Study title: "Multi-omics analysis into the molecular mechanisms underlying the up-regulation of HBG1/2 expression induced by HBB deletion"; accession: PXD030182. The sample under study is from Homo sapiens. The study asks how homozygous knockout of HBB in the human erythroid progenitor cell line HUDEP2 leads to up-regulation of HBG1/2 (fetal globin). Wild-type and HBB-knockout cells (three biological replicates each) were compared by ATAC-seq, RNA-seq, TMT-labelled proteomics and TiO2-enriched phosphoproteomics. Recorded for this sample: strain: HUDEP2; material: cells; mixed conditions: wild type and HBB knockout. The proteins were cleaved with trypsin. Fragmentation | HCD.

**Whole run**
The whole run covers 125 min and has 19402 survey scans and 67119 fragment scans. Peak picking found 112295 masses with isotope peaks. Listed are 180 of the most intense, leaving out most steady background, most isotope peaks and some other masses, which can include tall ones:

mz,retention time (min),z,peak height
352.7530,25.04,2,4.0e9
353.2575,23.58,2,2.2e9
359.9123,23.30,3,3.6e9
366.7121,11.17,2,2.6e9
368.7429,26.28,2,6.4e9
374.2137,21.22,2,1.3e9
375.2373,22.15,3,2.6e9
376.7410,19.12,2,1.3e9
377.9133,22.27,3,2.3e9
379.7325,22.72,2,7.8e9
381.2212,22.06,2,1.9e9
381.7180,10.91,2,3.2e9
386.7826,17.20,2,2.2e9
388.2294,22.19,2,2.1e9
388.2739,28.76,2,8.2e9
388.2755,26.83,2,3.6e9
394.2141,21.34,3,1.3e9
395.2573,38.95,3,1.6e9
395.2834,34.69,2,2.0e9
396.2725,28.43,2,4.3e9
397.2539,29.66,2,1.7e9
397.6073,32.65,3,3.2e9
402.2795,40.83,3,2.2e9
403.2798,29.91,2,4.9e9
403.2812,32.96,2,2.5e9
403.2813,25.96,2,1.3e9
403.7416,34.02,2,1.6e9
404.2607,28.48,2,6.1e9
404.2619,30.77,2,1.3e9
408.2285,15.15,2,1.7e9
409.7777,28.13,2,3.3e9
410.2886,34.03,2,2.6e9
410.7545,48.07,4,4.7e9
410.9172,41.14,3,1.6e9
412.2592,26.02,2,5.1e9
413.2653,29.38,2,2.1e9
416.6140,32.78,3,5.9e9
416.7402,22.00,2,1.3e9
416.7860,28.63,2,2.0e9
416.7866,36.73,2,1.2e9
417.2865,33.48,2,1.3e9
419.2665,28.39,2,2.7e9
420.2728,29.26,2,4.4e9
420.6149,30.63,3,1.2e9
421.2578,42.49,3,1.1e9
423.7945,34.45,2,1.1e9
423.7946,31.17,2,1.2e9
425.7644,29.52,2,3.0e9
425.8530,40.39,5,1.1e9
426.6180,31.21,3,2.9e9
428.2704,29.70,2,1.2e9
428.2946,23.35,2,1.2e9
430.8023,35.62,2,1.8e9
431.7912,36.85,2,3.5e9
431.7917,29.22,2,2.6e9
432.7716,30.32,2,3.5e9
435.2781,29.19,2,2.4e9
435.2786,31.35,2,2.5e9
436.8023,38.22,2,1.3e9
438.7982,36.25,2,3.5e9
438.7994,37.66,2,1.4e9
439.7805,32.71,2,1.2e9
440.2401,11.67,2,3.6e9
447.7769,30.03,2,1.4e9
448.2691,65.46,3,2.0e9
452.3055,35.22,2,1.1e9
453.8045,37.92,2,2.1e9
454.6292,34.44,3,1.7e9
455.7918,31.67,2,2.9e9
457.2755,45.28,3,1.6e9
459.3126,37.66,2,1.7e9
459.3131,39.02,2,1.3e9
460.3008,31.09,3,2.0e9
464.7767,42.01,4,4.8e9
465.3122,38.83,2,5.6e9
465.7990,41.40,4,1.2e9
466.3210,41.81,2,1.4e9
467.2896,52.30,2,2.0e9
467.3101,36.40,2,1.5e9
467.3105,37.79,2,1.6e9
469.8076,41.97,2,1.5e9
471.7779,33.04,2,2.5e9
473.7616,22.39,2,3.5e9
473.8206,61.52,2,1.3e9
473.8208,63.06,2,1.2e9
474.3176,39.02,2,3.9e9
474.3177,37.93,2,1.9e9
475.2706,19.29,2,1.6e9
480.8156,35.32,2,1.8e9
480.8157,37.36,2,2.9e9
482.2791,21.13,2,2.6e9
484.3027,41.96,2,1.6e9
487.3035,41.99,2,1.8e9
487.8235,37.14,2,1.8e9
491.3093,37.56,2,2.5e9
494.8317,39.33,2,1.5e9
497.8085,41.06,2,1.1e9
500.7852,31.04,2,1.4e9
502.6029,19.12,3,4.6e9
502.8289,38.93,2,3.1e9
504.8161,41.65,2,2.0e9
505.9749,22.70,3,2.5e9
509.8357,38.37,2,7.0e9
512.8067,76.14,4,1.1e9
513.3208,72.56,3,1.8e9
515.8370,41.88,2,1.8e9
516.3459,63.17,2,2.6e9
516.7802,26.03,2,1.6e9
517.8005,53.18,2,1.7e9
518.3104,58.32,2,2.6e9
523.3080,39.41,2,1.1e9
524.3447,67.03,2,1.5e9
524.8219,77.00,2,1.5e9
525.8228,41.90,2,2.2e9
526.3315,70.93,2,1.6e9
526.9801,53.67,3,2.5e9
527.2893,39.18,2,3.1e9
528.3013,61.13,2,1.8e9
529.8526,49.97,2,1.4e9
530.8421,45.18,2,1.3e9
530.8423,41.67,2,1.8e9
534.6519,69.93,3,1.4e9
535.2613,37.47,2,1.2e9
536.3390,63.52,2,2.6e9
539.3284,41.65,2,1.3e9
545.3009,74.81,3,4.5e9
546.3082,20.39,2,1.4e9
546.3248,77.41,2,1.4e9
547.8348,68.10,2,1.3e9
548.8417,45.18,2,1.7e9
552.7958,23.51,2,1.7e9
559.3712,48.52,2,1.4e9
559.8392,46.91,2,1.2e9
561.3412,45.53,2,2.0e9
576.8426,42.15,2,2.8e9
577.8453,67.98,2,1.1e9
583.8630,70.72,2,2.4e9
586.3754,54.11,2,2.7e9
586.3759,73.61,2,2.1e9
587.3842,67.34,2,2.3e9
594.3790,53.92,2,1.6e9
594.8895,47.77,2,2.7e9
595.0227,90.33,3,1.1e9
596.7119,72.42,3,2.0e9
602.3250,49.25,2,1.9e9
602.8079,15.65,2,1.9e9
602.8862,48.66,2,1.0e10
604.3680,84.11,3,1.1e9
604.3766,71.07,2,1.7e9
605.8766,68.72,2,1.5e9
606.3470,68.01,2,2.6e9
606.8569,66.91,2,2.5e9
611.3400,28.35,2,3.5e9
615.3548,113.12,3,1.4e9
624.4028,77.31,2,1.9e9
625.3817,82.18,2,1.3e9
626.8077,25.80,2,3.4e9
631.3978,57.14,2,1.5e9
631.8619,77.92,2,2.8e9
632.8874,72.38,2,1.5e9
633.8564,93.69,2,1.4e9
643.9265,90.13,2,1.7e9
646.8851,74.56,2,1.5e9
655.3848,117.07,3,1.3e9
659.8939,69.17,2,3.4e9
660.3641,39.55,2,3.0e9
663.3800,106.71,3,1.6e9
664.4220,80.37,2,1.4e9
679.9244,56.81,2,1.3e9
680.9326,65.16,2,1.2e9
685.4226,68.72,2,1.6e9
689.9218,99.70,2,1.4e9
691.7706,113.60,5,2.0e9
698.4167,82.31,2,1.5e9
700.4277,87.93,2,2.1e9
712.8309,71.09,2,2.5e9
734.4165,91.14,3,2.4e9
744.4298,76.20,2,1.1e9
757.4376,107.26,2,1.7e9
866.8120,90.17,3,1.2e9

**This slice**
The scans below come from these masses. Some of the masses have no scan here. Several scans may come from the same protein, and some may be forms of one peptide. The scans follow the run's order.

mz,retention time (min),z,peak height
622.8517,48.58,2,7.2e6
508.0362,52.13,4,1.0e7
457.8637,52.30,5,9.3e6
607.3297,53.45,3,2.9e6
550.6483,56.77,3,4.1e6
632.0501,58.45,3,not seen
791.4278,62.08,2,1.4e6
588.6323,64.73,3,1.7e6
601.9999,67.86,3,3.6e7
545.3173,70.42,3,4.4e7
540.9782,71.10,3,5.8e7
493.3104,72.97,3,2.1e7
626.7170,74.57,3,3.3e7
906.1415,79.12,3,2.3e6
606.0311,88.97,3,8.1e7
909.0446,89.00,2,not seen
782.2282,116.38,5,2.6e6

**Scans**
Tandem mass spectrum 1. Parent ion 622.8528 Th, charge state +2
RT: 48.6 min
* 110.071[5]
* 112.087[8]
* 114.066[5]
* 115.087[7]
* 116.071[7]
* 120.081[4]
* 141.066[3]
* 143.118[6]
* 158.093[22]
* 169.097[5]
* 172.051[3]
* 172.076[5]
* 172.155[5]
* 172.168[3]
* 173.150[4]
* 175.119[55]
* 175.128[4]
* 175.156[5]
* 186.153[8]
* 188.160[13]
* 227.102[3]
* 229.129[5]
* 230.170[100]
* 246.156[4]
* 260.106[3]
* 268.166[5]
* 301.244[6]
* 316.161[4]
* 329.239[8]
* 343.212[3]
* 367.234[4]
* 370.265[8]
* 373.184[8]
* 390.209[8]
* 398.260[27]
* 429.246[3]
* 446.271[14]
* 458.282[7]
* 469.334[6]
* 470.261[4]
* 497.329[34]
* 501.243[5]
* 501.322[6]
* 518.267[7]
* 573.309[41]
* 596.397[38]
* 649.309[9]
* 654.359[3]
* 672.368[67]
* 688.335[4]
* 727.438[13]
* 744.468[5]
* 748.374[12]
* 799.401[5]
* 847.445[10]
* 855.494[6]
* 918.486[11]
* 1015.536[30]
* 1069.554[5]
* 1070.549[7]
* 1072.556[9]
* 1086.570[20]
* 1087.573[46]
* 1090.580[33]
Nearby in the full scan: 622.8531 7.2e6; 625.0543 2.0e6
Sequences that fit:
1. (+229.16)-PAVVMQGSAR, probability 99%
Source protein: DNA-directed RNA polymerase II subunit RPB1 (POLR2A, P24928)
Fragment annotation: 175.119 [y1], 246.156 [y2], 390.209 [y4], 518.267 [y5], 649.309 [y6], 748.374 [y7], 847.445 [y8], 918.486 [y9], 398.260 [b2], 497.329 [b3], 596.397 [b4], 727.438 [b5], 855.494 [b6], 158.093 [y1-NH3], 229.129 [y2-NH3], 316.161 [y3-NH3], 373.184 [y4-NH3], 501.243 [y5-NH3], 370.265 [a2], 469.334 [a3], 112.087 [imm(R-NH3)], 230.170 [whole tag]

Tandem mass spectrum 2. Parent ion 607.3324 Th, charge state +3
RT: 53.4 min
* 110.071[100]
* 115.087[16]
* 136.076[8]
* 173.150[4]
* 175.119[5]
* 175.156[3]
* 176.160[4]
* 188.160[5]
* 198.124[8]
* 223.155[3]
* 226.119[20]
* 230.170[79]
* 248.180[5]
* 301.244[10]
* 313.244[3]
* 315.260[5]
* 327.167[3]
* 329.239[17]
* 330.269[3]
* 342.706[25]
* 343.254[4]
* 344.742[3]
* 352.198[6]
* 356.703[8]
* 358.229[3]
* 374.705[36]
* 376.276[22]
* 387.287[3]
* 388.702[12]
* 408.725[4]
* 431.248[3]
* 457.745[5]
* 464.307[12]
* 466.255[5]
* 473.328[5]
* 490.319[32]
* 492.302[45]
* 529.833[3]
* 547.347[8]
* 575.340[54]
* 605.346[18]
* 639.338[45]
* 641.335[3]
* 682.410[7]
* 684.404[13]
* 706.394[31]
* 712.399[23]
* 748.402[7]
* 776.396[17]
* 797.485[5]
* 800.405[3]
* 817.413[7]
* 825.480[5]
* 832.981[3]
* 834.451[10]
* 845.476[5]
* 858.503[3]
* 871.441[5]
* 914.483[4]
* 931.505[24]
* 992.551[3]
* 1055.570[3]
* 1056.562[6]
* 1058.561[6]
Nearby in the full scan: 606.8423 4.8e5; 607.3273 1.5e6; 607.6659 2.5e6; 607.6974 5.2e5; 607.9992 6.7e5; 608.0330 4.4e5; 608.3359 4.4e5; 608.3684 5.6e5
Sequences that fit:
1. (+229.16)-VYM(+15.99)HLPQTDNK(+229.16), probability 99%
Source protein: DNA-directed RNA polymerase II subunit RPB1 (POLR2A, P24928)
Fragment annotation: 376.276 [y1], 490.319 [y2], 605.346 [y3], 706.394 [y4], 834.451 [y5], 931.505 [y6], 466.255 [y6^2], 329.239 [b1], 492.302 [b2], 639.338 [b3], 776.396 [b4], 388.702 [b4^2], 408.725 [y5-H2O^2], 914.483 [y6-NH3], 457.745 [y6-NH3^2], 575.340 [b3-CH4SO], 712.399 [b4-CH4SO], 825.480 [b5-CH4SO], 301.244 [a1], 464.307 [a2], 748.402 [a4], 198.124 [int(PQ-CO)], 226.119 [int(PQ)], 327.167 [int(PQT)], 110.071 [imm(H)], 136.076 [imm(Y)], 230.170 [whole tag]

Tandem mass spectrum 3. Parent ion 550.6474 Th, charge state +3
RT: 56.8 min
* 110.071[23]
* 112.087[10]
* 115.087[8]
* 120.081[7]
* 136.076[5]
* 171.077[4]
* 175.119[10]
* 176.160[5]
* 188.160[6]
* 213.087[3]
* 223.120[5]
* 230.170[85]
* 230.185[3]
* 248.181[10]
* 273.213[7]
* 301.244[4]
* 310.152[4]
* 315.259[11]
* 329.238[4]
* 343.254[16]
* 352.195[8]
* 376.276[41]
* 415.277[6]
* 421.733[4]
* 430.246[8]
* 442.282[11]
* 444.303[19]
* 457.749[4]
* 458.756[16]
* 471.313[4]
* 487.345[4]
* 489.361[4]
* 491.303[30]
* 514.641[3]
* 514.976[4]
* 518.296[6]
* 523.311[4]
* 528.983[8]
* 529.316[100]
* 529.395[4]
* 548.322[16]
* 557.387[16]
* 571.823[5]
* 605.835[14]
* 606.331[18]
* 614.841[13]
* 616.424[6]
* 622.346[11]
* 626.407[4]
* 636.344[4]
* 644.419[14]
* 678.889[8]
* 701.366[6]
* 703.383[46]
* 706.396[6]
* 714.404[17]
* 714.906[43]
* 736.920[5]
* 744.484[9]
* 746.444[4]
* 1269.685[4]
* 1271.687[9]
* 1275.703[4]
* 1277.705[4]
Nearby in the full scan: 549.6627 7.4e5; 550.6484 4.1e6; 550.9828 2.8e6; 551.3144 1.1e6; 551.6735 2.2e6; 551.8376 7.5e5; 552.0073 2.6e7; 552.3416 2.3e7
Sequences that fit:
1. (+229.16)-LTLSM(+15.99)RPDDK(+229.16), probability 99%
Source protein: Presequence protease, mitochondrial (PITRM1, Q5JRX3)
Fragment annotation: 376.276 [y1], 491.303 [y2], 606.331 [y3], 703.383 [y4], 352.195 [y4^2], 430.246 [y5^2], 343.254 [b1], 444.303 [b2], 557.387 [b3], 644.419 [b4], 421.733 [y5-NH3^2], 626.407 [b4-H2O], 315.259 [a1], 529.395 [a3], 616.424 [a4], 529.316 [p-CH4SO^3], 112.087 [imm(R-NH3)], 230.170 [whole tag]

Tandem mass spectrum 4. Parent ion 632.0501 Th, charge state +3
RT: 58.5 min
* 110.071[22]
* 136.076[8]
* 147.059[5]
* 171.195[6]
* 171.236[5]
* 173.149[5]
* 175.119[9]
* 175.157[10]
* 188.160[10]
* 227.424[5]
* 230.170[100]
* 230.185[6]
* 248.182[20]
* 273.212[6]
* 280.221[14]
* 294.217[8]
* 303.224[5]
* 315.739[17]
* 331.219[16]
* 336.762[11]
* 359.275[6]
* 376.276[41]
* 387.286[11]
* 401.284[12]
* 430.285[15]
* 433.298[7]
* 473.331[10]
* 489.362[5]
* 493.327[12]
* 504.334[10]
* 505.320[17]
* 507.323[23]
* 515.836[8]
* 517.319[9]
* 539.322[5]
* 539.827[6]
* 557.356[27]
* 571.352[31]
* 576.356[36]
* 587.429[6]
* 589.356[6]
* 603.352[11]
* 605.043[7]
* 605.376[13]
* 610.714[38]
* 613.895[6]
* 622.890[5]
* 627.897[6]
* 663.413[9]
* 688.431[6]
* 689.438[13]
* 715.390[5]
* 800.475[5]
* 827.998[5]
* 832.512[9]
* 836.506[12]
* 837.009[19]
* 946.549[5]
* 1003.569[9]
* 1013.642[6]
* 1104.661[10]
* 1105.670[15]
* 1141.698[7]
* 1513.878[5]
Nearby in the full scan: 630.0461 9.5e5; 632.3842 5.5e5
Sequences that fit:
1. (+229.16)-K(+229.16)LTM(+15.99)EQIAEK(+229.16), probability 99%
Source protein: DNA-directed RNA polymerase II subunit RPB1 (POLR2A, P24928)
Fragment annotation: 376.276 [y1], 505.320 [y2], 576.356 [y3], 689.438 [y4], 946.549 [y6], 587.429 [b1], 294.217 [b1^2], 401.284 [b3^2], 539.322 [b5^2], 603.352 [b6^2], 800.475 [y5-NH3], 1013.642 [b5-CH4SO], 1141.698 [b6-CH4SO], 610.714 [p-CH4SO^3], 230.170 [whole tag], 539.827 [b5^2 isotope]

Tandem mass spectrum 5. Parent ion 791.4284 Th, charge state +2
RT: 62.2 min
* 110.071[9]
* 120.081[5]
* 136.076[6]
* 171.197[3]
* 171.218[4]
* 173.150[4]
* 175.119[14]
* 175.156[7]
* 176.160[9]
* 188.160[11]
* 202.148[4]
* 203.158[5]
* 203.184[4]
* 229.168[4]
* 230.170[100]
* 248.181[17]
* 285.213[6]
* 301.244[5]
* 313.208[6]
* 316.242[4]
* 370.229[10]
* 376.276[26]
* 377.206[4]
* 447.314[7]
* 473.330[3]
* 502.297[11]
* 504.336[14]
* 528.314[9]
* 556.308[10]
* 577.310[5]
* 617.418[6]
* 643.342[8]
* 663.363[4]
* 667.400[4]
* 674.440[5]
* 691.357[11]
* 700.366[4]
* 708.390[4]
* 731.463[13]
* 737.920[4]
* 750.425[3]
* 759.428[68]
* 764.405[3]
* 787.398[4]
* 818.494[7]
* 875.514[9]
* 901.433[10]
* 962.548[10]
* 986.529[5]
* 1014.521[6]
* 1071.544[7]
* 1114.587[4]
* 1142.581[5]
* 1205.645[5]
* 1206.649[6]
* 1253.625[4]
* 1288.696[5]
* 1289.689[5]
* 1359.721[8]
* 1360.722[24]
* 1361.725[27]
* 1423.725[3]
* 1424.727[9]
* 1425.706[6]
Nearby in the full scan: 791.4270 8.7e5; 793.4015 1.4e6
Sequences that fit:
1. (+229.16)-M(+15.99)GWSGSGGLGAK(+229.16), probability 99%
Source protein: Calcium homeostasis endoplasmic reticulum protein (CHERP, Q8IWX8)
Fragment annotation: 376.276 [y1], 447.314 [y2], 504.336 [y3], 617.418 [y4], 674.440 [y5], 731.463 [y6], 818.494 [y7], 875.514 [y8], 962.548 [y9], 1205.645 [y11], 377.206 [b1], 370.229 [b2-CH4SO], 556.308 [b3-CH4SO], 643.342 [b4-CH4SO], 700.366 [b5-CH4SO], 787.398 [b6-CH4SO], 901.433 [b8-CH4SO], 1014.521 [b9-CH4SO], 1071.544 [b10-CH4SO], 1142.581 [b11-CH4SO], 759.428 [p-CH4SO^2], 230.170 [whole tag], 1206.649 [y11 isotope]

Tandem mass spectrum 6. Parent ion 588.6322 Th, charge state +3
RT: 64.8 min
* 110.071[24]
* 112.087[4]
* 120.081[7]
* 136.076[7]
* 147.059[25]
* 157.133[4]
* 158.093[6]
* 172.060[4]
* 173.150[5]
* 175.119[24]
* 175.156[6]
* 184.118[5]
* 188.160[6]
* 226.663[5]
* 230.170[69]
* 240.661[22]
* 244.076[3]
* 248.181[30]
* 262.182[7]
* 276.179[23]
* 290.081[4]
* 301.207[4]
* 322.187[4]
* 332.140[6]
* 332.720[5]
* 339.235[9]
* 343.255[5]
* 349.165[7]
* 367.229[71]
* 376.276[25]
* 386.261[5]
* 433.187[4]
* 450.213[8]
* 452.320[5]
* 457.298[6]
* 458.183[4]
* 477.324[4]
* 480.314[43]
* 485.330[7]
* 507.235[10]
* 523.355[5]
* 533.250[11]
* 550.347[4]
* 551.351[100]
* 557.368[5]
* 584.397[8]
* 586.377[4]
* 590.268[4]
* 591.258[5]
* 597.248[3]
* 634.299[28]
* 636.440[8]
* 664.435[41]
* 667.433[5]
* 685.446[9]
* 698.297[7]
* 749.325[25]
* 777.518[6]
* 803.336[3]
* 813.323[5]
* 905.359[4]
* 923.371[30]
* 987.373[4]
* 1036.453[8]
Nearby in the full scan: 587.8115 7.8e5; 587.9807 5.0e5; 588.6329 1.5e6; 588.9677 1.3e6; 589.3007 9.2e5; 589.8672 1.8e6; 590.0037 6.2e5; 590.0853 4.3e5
Sequences that fit:
1. [+229.1629]-HLALLC[+71.0371]DTM[+15.9949]TC[+71.0371]R, probability 90%
Source protein: DNA-directed RNA polymerase II subunit RPB1 (POLR2A, P24928)
Fragment annotation: 175.119 [y1], 349.165 [y2], 450.213 [y3], 597.248 [y4], 698.297 [y5], 813.323 [y6], 987.373 [y7], 367.229 [b1], 184.118 [b1^2], 480.314 [b2], 240.661 [b2^2], 551.351 [b3], 276.179 [b3^2], 664.435 [b4], 332.720 [b4^2], 777.518 [b5], 158.093 [y1-NH3], 332.140 [y2-NH3], 433.187 [y3-NH3], 533.250 [y4-CH4SO], 634.299 [y5-CH4SO], 749.325 [y6-CH4SO], 923.371 [y7-CH4SO], 1036.453 [y8-CH4SO], 339.235 [a1], 452.320 [a2], 523.355 [a3], 636.440 [a4], 290.081 [int(C[+71.0371]D)], 110.071 [imm(H)], 112.087 [imm(R-NH3)], 230.170 [whole tag]

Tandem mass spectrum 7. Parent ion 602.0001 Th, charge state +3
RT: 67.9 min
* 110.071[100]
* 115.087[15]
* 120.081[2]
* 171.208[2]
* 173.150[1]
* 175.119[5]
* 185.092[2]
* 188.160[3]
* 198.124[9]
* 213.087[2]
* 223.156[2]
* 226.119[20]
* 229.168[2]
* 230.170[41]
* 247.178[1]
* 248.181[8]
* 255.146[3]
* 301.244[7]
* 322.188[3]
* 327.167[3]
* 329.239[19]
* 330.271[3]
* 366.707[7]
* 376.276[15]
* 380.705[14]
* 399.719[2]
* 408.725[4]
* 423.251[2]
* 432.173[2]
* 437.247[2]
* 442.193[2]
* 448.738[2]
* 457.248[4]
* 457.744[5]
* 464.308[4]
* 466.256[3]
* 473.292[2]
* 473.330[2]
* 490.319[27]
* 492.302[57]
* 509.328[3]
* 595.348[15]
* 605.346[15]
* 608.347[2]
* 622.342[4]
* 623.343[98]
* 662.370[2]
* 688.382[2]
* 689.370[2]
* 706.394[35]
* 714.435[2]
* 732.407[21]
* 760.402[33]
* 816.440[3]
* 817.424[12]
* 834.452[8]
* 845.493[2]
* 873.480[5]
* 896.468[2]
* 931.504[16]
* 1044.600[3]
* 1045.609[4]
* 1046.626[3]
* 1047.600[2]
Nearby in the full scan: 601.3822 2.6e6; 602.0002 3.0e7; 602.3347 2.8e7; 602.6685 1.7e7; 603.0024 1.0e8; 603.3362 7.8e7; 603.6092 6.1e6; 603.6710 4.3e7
Against scan 2, this peptide measures about 16.00 Da lighter. Shared peaks include that scan's b2, y1, y2, y3, y4, y5, y6 and y6^2. Moved by the same mass, divided by the ion's charge: that scan's b3 to 623.343, b4 to 760.402, b4^2 to 380.705.
Sequences that fit:
1. (+229.16)-VYMHLPQTDNK(+229.16), probability 99%
Source protein: DNA-directed RNA polymerase II subunit RPB1 (POLR2A, P24928)
Fragment annotation: 376.276 [y1], 490.319 [y2], 605.346 [y3], 706.394 [y4], 834.452 [y5], 931.504 [y6], 466.256 [y6^2], 329.239 [b1], 492.302 [b2], 623.343 [b3], 760.402 [b4], 380.705 [b4^2], 873.480 [b5], 437.247 [b5^2], 473.292 [y2-NH3], 688.382 [y4-H2O], 689.370 [y4-NH3], 816.440 [y5-H2O], 817.424 [y5-NH3], 408.725 [y5-H2O^2], 457.248 [y6-H2O^2], 457.744 [y6-NH3^2], 301.244 [a1], 464.308 [a2], 595.348 [a3], 732.407 [a4], 845.493 [a5], 198.124 [int(PQ-CO)], 226.119 [int(PQ)], 327.167 [int(PQT)], 432.173 [int(YMH)], 442.193 [int(PQTD)], 110.071 [imm(H)], 230.170 [whole tag]

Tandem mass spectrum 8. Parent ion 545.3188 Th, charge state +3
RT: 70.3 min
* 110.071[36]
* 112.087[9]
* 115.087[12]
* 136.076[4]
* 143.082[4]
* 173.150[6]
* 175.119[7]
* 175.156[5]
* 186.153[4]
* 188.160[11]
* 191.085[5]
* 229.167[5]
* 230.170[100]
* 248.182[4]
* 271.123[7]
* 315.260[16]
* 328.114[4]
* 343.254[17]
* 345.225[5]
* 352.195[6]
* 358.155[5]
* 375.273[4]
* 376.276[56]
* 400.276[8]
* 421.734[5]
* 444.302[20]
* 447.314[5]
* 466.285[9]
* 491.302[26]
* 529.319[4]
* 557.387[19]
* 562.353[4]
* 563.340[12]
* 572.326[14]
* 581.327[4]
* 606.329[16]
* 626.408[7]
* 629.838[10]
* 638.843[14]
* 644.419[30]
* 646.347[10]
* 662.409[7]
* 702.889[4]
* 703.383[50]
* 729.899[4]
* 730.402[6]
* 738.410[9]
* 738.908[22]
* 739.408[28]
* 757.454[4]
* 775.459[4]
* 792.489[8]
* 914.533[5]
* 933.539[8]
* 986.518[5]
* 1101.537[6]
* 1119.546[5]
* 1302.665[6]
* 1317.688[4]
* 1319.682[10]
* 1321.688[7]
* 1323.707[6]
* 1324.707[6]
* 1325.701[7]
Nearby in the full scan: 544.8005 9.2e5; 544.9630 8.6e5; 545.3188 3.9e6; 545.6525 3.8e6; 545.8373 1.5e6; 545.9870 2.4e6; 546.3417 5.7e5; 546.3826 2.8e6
Relative to scan 3, the neutral mass is about 15.99 Da lighter. Recurring here: that scan's b2, b3, b4, y1, y2, y3, y4 and y4^2.
Sequences that fit:
1. (+229.16)-LTLSMRPDDK(+229.16), probability 99%
Source protein: Presequence protease, mitochondrial (PITRM1, Q5JRX3)
Fragment annotation: 376.276 [y1], 491.302 [y2], 606.329 [y3], 703.383 [y4], 352.195 [y4^2], 646.347 [y9^2], 343.254 [b1], 444.302 [b2], 557.387 [b3], 644.419 [b4], 775.459 [b5], 466.285 [b6^2], 572.326 [b8^2], 629.838 [b9^2], 421.734 [y5-NH3^2], 626.408 [b4-H2O], 757.454 [b5-H2O], 914.533 [b6-NH3], 315.260 [a1], 328.114 [int(PDD)], 112.087 [imm(R-NH3)], 230.170 [whole tag]

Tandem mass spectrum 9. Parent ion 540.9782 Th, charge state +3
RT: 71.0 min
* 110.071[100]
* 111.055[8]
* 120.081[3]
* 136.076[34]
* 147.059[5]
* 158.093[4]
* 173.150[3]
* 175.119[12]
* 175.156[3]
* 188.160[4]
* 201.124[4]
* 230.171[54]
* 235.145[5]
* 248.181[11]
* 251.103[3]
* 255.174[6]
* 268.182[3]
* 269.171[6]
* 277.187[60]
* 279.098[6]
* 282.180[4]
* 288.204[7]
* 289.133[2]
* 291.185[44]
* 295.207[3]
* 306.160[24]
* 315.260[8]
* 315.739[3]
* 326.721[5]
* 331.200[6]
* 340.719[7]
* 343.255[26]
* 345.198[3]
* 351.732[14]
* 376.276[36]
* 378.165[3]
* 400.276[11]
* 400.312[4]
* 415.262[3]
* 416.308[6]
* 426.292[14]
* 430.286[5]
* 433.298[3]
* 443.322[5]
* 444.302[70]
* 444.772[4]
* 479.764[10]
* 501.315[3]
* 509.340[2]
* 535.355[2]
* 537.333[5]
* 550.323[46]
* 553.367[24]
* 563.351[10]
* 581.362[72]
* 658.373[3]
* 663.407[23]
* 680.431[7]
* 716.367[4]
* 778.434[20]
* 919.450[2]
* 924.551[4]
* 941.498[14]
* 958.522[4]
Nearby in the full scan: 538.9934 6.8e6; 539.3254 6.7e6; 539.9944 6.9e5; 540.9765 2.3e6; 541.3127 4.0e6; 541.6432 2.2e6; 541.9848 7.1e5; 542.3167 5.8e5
Sequences that fit:
1. [+229.1629]-LTHVYDLC[+71.0371]K[+229.1629], probability 90%
Source protein: DNA-directed RNA polymerase II subunit RPB1 (POLR2A, P24928)
Fragment annotation: 376.276 [y1], 550.323 [y2], 663.407 [y3], 778.434 [y4], 941.498 [y5], 343.255 [b1], 444.302 [b2], 581.362 [b3], 291.185 [b3^2], 680.431 [b4], 340.719 [b4^2], 958.522 [b6], 479.764 [b6^2], 426.292 [b2-H2O], 563.351 [b3-H2O], 282.180 [b3-H2O^2], 315.260 [a1], 416.308 [a2], 553.367 [a3], 251.103 [int(YD-CO)], 279.098 [int(YD)], 378.165 [int(VYD)], 110.071 [imm(H)], 136.076 [imm(Y)], 230.171 [whole tag]

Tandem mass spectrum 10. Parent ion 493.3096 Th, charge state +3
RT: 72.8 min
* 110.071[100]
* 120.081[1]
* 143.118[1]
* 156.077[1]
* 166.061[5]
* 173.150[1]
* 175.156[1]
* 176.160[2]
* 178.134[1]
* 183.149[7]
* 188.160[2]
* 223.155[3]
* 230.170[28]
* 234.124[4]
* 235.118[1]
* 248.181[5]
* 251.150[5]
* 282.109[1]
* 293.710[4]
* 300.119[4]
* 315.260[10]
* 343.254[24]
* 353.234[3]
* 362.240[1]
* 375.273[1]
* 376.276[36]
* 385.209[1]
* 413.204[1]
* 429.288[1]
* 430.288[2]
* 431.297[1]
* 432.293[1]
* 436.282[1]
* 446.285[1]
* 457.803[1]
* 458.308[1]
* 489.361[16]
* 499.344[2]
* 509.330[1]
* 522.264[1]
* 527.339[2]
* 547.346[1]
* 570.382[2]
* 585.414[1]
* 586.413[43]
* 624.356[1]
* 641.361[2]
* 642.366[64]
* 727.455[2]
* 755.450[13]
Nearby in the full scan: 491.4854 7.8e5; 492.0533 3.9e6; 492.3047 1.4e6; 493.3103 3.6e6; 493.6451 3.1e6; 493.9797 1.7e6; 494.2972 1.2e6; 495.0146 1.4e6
Sequences that fit:
1. (+229.16)-LPSDLHPIK(+229.16), probability 99%
Source protein: DNA-directed RNA polymerase II subunit RPB1 (POLR2A, P24928)
Fragment annotation: 376.276 [y1], 489.361 [y2], 586.413 [y3], 293.710 [y3^2], 362.240 [y4^2], 343.254 [b1], 527.339 [b3], 642.366 [b4], 755.450 [b5], 509.330 [b3-H2O], 624.356 [b4-H2O], 315.260 [a1], 499.344 [a3], 727.455 [a5], 223.155 [int(LH-CO)], 235.118 [int(HP)], 251.150 [int(LH)], 282.109 [int(PSD-H2O)], 300.119 [int(PSD)], 413.204 [int(PSDL)], 110.071 [imm(H)], 230.170 [whole tag]

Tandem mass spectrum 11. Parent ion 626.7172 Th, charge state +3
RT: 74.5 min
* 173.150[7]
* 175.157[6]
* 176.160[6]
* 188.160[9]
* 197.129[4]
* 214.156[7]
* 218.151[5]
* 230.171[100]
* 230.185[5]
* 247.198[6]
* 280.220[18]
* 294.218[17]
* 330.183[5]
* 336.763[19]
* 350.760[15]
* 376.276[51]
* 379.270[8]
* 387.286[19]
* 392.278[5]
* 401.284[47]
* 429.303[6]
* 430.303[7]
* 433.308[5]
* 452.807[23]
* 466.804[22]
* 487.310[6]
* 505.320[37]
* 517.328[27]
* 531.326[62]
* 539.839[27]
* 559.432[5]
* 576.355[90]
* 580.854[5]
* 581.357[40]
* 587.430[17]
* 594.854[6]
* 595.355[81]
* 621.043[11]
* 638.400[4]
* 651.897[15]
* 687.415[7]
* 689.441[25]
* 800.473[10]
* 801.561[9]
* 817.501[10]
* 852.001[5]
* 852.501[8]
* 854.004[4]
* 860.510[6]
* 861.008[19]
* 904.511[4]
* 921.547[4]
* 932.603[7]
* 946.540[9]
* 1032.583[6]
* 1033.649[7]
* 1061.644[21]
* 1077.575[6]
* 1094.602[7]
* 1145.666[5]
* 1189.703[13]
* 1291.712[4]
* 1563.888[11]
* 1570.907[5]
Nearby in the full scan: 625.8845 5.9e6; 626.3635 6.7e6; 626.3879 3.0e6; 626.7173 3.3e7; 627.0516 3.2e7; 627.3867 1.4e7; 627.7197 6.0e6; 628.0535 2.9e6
Against scan 4, the neutral mass is about 16.00 Da lighter. Shared peaks include that scan's b1, b1^2, b3^2, y1, y2, y3, y4 and y6. Moved by the same mass, divided by the ion's charge: that scan's b5^2 to 531.326, b6^2 to 595.355.
Sequences that fit:
1. (+229.16)-K(+229.16)LTMEQIAEK(+229.16), probability 99%
Source protein: DNA-directed RNA polymerase II subunit RPB1 (POLR2A, P24928)
Fragment annotation: 376.276 [y1], 505.320 [y2], 576.355 [y3], 689.441 [y4], 817.501 [y5], 946.540 [y6], 1077.575 [y7], 1291.712 [y9], 587.430 [b1], 294.218 [b1^2], 350.760 [b2^2], 801.561 [b3], 401.284 [b3^2], 932.603 [b4], 466.804 [b4^2], 1061.644 [b5], 531.326 [b5^2], 1189.703 [b6], 595.355 [b6^2], 651.897 [b7^2], 687.415 [b8^2], 487.310 [y2-H2O], 800.473 [y5-NH3], 392.278 [b3-H2O^2], 559.432 [a1], 1033.649 [a5], 621.043 [p-NH3^3], 230.171 [whole tag]

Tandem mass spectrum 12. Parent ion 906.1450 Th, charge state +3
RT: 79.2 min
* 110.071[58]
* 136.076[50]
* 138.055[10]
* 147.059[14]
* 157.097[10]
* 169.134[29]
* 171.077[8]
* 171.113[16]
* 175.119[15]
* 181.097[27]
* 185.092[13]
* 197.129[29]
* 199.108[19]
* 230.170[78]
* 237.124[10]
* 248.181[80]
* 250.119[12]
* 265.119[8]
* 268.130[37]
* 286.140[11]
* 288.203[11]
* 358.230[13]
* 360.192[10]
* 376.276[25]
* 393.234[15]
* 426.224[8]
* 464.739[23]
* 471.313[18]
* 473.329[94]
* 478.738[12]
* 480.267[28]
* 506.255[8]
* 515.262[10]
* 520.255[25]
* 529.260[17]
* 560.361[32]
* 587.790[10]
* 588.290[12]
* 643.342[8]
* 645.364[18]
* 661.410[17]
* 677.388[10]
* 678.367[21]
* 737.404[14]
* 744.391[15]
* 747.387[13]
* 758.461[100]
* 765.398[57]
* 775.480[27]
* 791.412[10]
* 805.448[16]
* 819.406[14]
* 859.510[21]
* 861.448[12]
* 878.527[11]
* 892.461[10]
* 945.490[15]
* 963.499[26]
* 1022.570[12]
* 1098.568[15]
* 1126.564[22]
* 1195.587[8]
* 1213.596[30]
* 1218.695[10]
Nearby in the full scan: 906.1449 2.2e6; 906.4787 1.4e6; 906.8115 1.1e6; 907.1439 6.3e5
Sequences that fit:
1. (+229.16)-YSPTSPTYSPTSPVYTPTSPK(+229.16), probability 99%
Source protein: DNA-directed RNA polymerase II subunit RPB1 (POLR2A, P24928)
Fragment annotation: 376.276 [y1], 473.329 [y2], 560.361 [y3], 661.410 [y4], 758.461 [y5], 859.510 [y6], 1022.570 [y7], 1218.695 [y9], 393.234 [b1], 480.267 [b2], 678.367 [b4], 765.398 [b5], 963.499 [b7], 1126.564 [b8], 1213.596 [b9], 747.387 [b5-H2O], 945.490 [b7-H2O], 1195.587 [b9-H2O], 737.404 [a5], 1098.568 [a8], 157.097 [int(SP-CO)], 169.134 [int(PV-CO)], 171.113 [int(PT-CO)], 181.097 [int(PT-H2O)], 185.092 [int(SP)], 197.129 [int(PV)], 199.108 [int(PT)], 237.124 [int(TY-CO)], 265.119 [int(TY)], 268.130 [int(SPT-H2O)], 286.140 [int(SPT)], 360.192 [int(PVY)], 136.076 [imm(Y)], 230.170 [whole tag]

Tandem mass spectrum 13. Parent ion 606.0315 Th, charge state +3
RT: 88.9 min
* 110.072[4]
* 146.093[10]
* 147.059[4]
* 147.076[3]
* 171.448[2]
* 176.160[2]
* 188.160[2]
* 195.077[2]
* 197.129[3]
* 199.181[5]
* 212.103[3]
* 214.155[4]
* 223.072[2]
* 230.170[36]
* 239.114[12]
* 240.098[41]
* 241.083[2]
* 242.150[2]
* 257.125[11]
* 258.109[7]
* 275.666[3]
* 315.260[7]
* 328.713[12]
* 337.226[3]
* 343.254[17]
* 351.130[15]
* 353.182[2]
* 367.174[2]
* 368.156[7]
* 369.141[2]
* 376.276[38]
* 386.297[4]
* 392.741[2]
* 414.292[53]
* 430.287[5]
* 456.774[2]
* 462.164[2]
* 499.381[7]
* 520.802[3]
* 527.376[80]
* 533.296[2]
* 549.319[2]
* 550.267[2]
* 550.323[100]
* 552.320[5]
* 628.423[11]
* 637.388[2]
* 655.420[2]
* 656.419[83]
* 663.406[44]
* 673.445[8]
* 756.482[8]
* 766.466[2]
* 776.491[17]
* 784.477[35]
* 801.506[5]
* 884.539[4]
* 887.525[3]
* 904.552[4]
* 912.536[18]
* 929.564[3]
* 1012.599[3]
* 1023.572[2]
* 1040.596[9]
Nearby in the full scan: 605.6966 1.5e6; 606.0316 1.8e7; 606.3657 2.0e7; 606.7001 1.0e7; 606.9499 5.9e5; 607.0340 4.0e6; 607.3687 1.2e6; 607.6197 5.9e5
Sequences that fit:
1. [+229.1629]-LALEQQQLIC[+71.0371]K[+229.1629], probability 90%
Source protein: Calcium homeostasis endoplasmic reticulum protein (CHERP, Q8IWX8)
Fragment annotation: 376.276 [y1], 550.323 [y2], 275.666 [y2^2], 663.406 [y3], 776.491 [y4], 904.552 [y5], 343.254 [b1], 414.292 [b2], 527.376 [b3], 656.419 [b4], 784.477 [b5], 912.536 [b6], 1040.596 [b7], 533.296 [y2-NH3], 887.525 [y5-NH3], 766.466 [b5-H2O], 1023.572 [b7-NH3], 315.260 [a1], 386.297 [a2], 499.381 [a3], 628.423 [a4], 756.482 [a5], 884.539 [a6], 1012.599 [a7], 214.155 [int(QL-CO)], 240.098 [int(EQ-H2O)], 242.150 [int(QL)], 257.125 [int(QQ)], 258.109 [int(EQ)], 230.170 [whole tag]

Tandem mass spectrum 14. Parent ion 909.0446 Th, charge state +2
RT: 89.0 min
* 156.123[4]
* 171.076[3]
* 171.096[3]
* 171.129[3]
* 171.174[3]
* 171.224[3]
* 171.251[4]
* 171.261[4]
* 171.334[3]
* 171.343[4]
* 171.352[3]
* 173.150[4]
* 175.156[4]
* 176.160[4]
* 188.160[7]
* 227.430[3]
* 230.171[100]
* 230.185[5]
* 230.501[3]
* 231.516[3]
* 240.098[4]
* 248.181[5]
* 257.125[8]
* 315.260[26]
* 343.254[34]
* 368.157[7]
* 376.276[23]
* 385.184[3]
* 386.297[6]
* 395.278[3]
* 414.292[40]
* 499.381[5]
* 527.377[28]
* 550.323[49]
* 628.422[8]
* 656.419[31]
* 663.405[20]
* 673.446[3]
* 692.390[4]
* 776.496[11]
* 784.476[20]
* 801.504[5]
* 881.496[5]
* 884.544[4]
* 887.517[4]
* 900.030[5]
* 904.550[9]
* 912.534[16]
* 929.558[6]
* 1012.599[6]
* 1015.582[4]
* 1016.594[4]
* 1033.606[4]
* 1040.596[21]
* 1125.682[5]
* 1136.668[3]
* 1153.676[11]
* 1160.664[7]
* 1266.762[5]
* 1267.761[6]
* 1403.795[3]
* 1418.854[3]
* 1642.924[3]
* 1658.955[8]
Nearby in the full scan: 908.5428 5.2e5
Sequences that fit:
1. [+229.1629]-LALEQQQLIC[+71.0371]K[+229.1629] isolated at M+1, probability 90%
Source protein: Calcium homeostasis endoplasmic reticulum protein (CHERP, Q8IWX8)
Fragment annotation: 376.276 [y1], 550.323 [y2], 663.405 [y3], 776.496 [y4], 904.550 [y5], 1160.664 [y7], 343.254 [b1], 414.292 [b2], 527.377 [b3], 656.419 [b4], 784.476 [b5], 912.534 [b6], 1040.596 [b7], 1153.676 [b8], 1266.762 [b9], 887.517 [y5-NH3], 1015.582 [y6-NH3], 315.260 [a1], 386.297 [a2], 499.381 [a3], 628.422 [a4], 884.544 [a6], 1012.599 [a7], 1125.682 [a8], 900.030 [p-NH3^2], 257.125 [int(QQ)], 385.184 [int(QQQ)], 230.171 [whole tag], 1016.594 [y6-NH3 isotope], 1267.761 [b9 isotope]

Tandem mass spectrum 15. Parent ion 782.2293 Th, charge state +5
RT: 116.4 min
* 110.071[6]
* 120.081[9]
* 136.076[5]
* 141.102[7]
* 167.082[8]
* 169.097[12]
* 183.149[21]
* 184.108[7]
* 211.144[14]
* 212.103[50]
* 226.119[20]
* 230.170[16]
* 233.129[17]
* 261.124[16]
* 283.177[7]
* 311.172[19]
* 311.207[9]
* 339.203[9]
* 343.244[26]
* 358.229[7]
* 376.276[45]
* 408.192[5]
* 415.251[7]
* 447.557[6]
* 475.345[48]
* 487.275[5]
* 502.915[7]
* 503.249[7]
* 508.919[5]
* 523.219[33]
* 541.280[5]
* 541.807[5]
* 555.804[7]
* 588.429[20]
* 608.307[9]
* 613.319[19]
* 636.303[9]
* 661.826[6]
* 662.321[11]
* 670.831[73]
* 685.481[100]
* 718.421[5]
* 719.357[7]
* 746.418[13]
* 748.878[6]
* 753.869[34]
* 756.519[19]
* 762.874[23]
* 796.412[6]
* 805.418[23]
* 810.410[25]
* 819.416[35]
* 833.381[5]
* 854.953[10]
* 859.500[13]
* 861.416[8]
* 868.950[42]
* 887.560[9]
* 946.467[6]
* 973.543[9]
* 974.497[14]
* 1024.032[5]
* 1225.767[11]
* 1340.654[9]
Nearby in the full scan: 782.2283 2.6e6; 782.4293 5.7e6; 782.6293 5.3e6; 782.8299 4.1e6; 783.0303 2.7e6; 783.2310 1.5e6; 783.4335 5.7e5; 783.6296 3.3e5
Sequences that fit:
1. (+229.16)-QGPPHINHDDPSLVPNVPYFDLPAGLMAPLVK(+229.16), probability 99%
Source protein: Calcium homeostasis endoplasmic reticulum protein (CHERP, Q8IWX8)
Fragment annotation: 376.276 [y1], 475.345 [y2], 588.429 [y3], 685.481 [y4], 343.244 [y4^2], 756.519 [y5], 887.560 [y6], 358.229 [b1], 415.251 [b2], 746.418 [b5], 859.500 [b6], 973.543 [b7], 487.275 [b7^2], 555.804 [b8^2], 613.319 [b9^2], 1340.654 [b10], 670.831 [b10^2], 447.557 [b10^3], 719.357 [b11^2], 762.874 [b12^2], 508.919 [b12^3], 819.416 [b13^2], 868.950 [b14^2], 974.497 [b16^2], 1024.032 [b17^2], 661.826 [b10-H2O^2], 662.321 [b10-NH3^2], 753.869 [b12-H2O^2], 810.410 [b13-H2O^2], 718.421 [a5], 141.102 [int(PA-CO)], 169.097 [int(PA)], 183.149 [int(LP-CO)], 184.108 [int(PN-CO)], 211.144 [int(LP)], 212.103 [int(PN)], 226.119 [int(PAG)], 233.129 [int(PY-CO)], 261.124 [int(PY)], 311.172 [int(VPN)], 339.203 [int(LPAG)], 408.192 [int(PYF)], 523.219 [int(PYFD)], 541.280 [int(PAGLMA)], 636.303 [int(PYFDL)], 110.071 [imm(H)], 120.081 [imm(F)], 136.076 [imm(Y)], 230.170 [whole tag]

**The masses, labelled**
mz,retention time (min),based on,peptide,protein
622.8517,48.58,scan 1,(+229.16)-PAVVMQGSAR,POLR2A
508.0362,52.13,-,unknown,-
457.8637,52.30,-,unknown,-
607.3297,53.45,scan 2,(+229.16)-VYM(+15.99)HLPQTDNK(+229.16),POLR2A
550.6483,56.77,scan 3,(+229.16)-LTLSM(+15.99)RPDDK(+229.16),PITRM1
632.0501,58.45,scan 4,(+229.16)-K(+229.16)LTM(+15.99)EQIAEK(+229.16),POLR2A
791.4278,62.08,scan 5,(+229.16)-M(+15.99)GWSGSGGLGAK(+229.16),CHERP
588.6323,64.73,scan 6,[+229.1629]-HLALLC[+71.0371]DTM[+15.9949]TC[+71.0371]R,POLR2A
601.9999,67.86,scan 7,(+229.16)-VYMHLPQTDNK(+229.16),POLR2A
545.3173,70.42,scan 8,(+229.16)-LTLSMRPDDK(+229.16),PITRM1
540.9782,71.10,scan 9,[+229.1629]-LTHVYDLC[+71.0371]K[+229.1629],POLR2A
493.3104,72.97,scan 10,(+229.16)-LPSDLHPIK(+229.16),POLR2A
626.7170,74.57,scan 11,(+229.16)-K(+229.16)LTMEQIAEK(+229.16),POLR2A
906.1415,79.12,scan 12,(+229.16)-YSPTSPTYSPTSPVYTPTSPK(+229.16),POLR2A
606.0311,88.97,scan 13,[+229.1629]-LALEQQQLIC[+71.0371]K[+229.1629],CHERP
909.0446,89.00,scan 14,[+229.1629]-LALEQQQLIC[+71.0371]K[+229.1629] isolated at M+1,CHERP
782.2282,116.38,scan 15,(+229.16)-QGPPHINHDDPSLVPNVPYFDLPAGLMAPLVK(+229.16),CHERP

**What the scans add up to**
- Scans 1, 2, 4, 6, 7, 9, 10, 11 and 12: 7 peptides of DNA-directed RNA polymerase II subunit RPB1 (POLR2A, P24928). These scans cover residues 141-149, 262-271, 1000-1008, 1225-1234, 1307-1317, 1397-1408 and 1888-1908 of its 1970 residues.
- Scans 5, 13, 14 and 15: 3 peptides of Calcium homeostasis endoplasmic reticulum protein (CHERP, Q8IWX8). These scans cover residues 60-70, 629-660 and 852-863 of its 916 residues.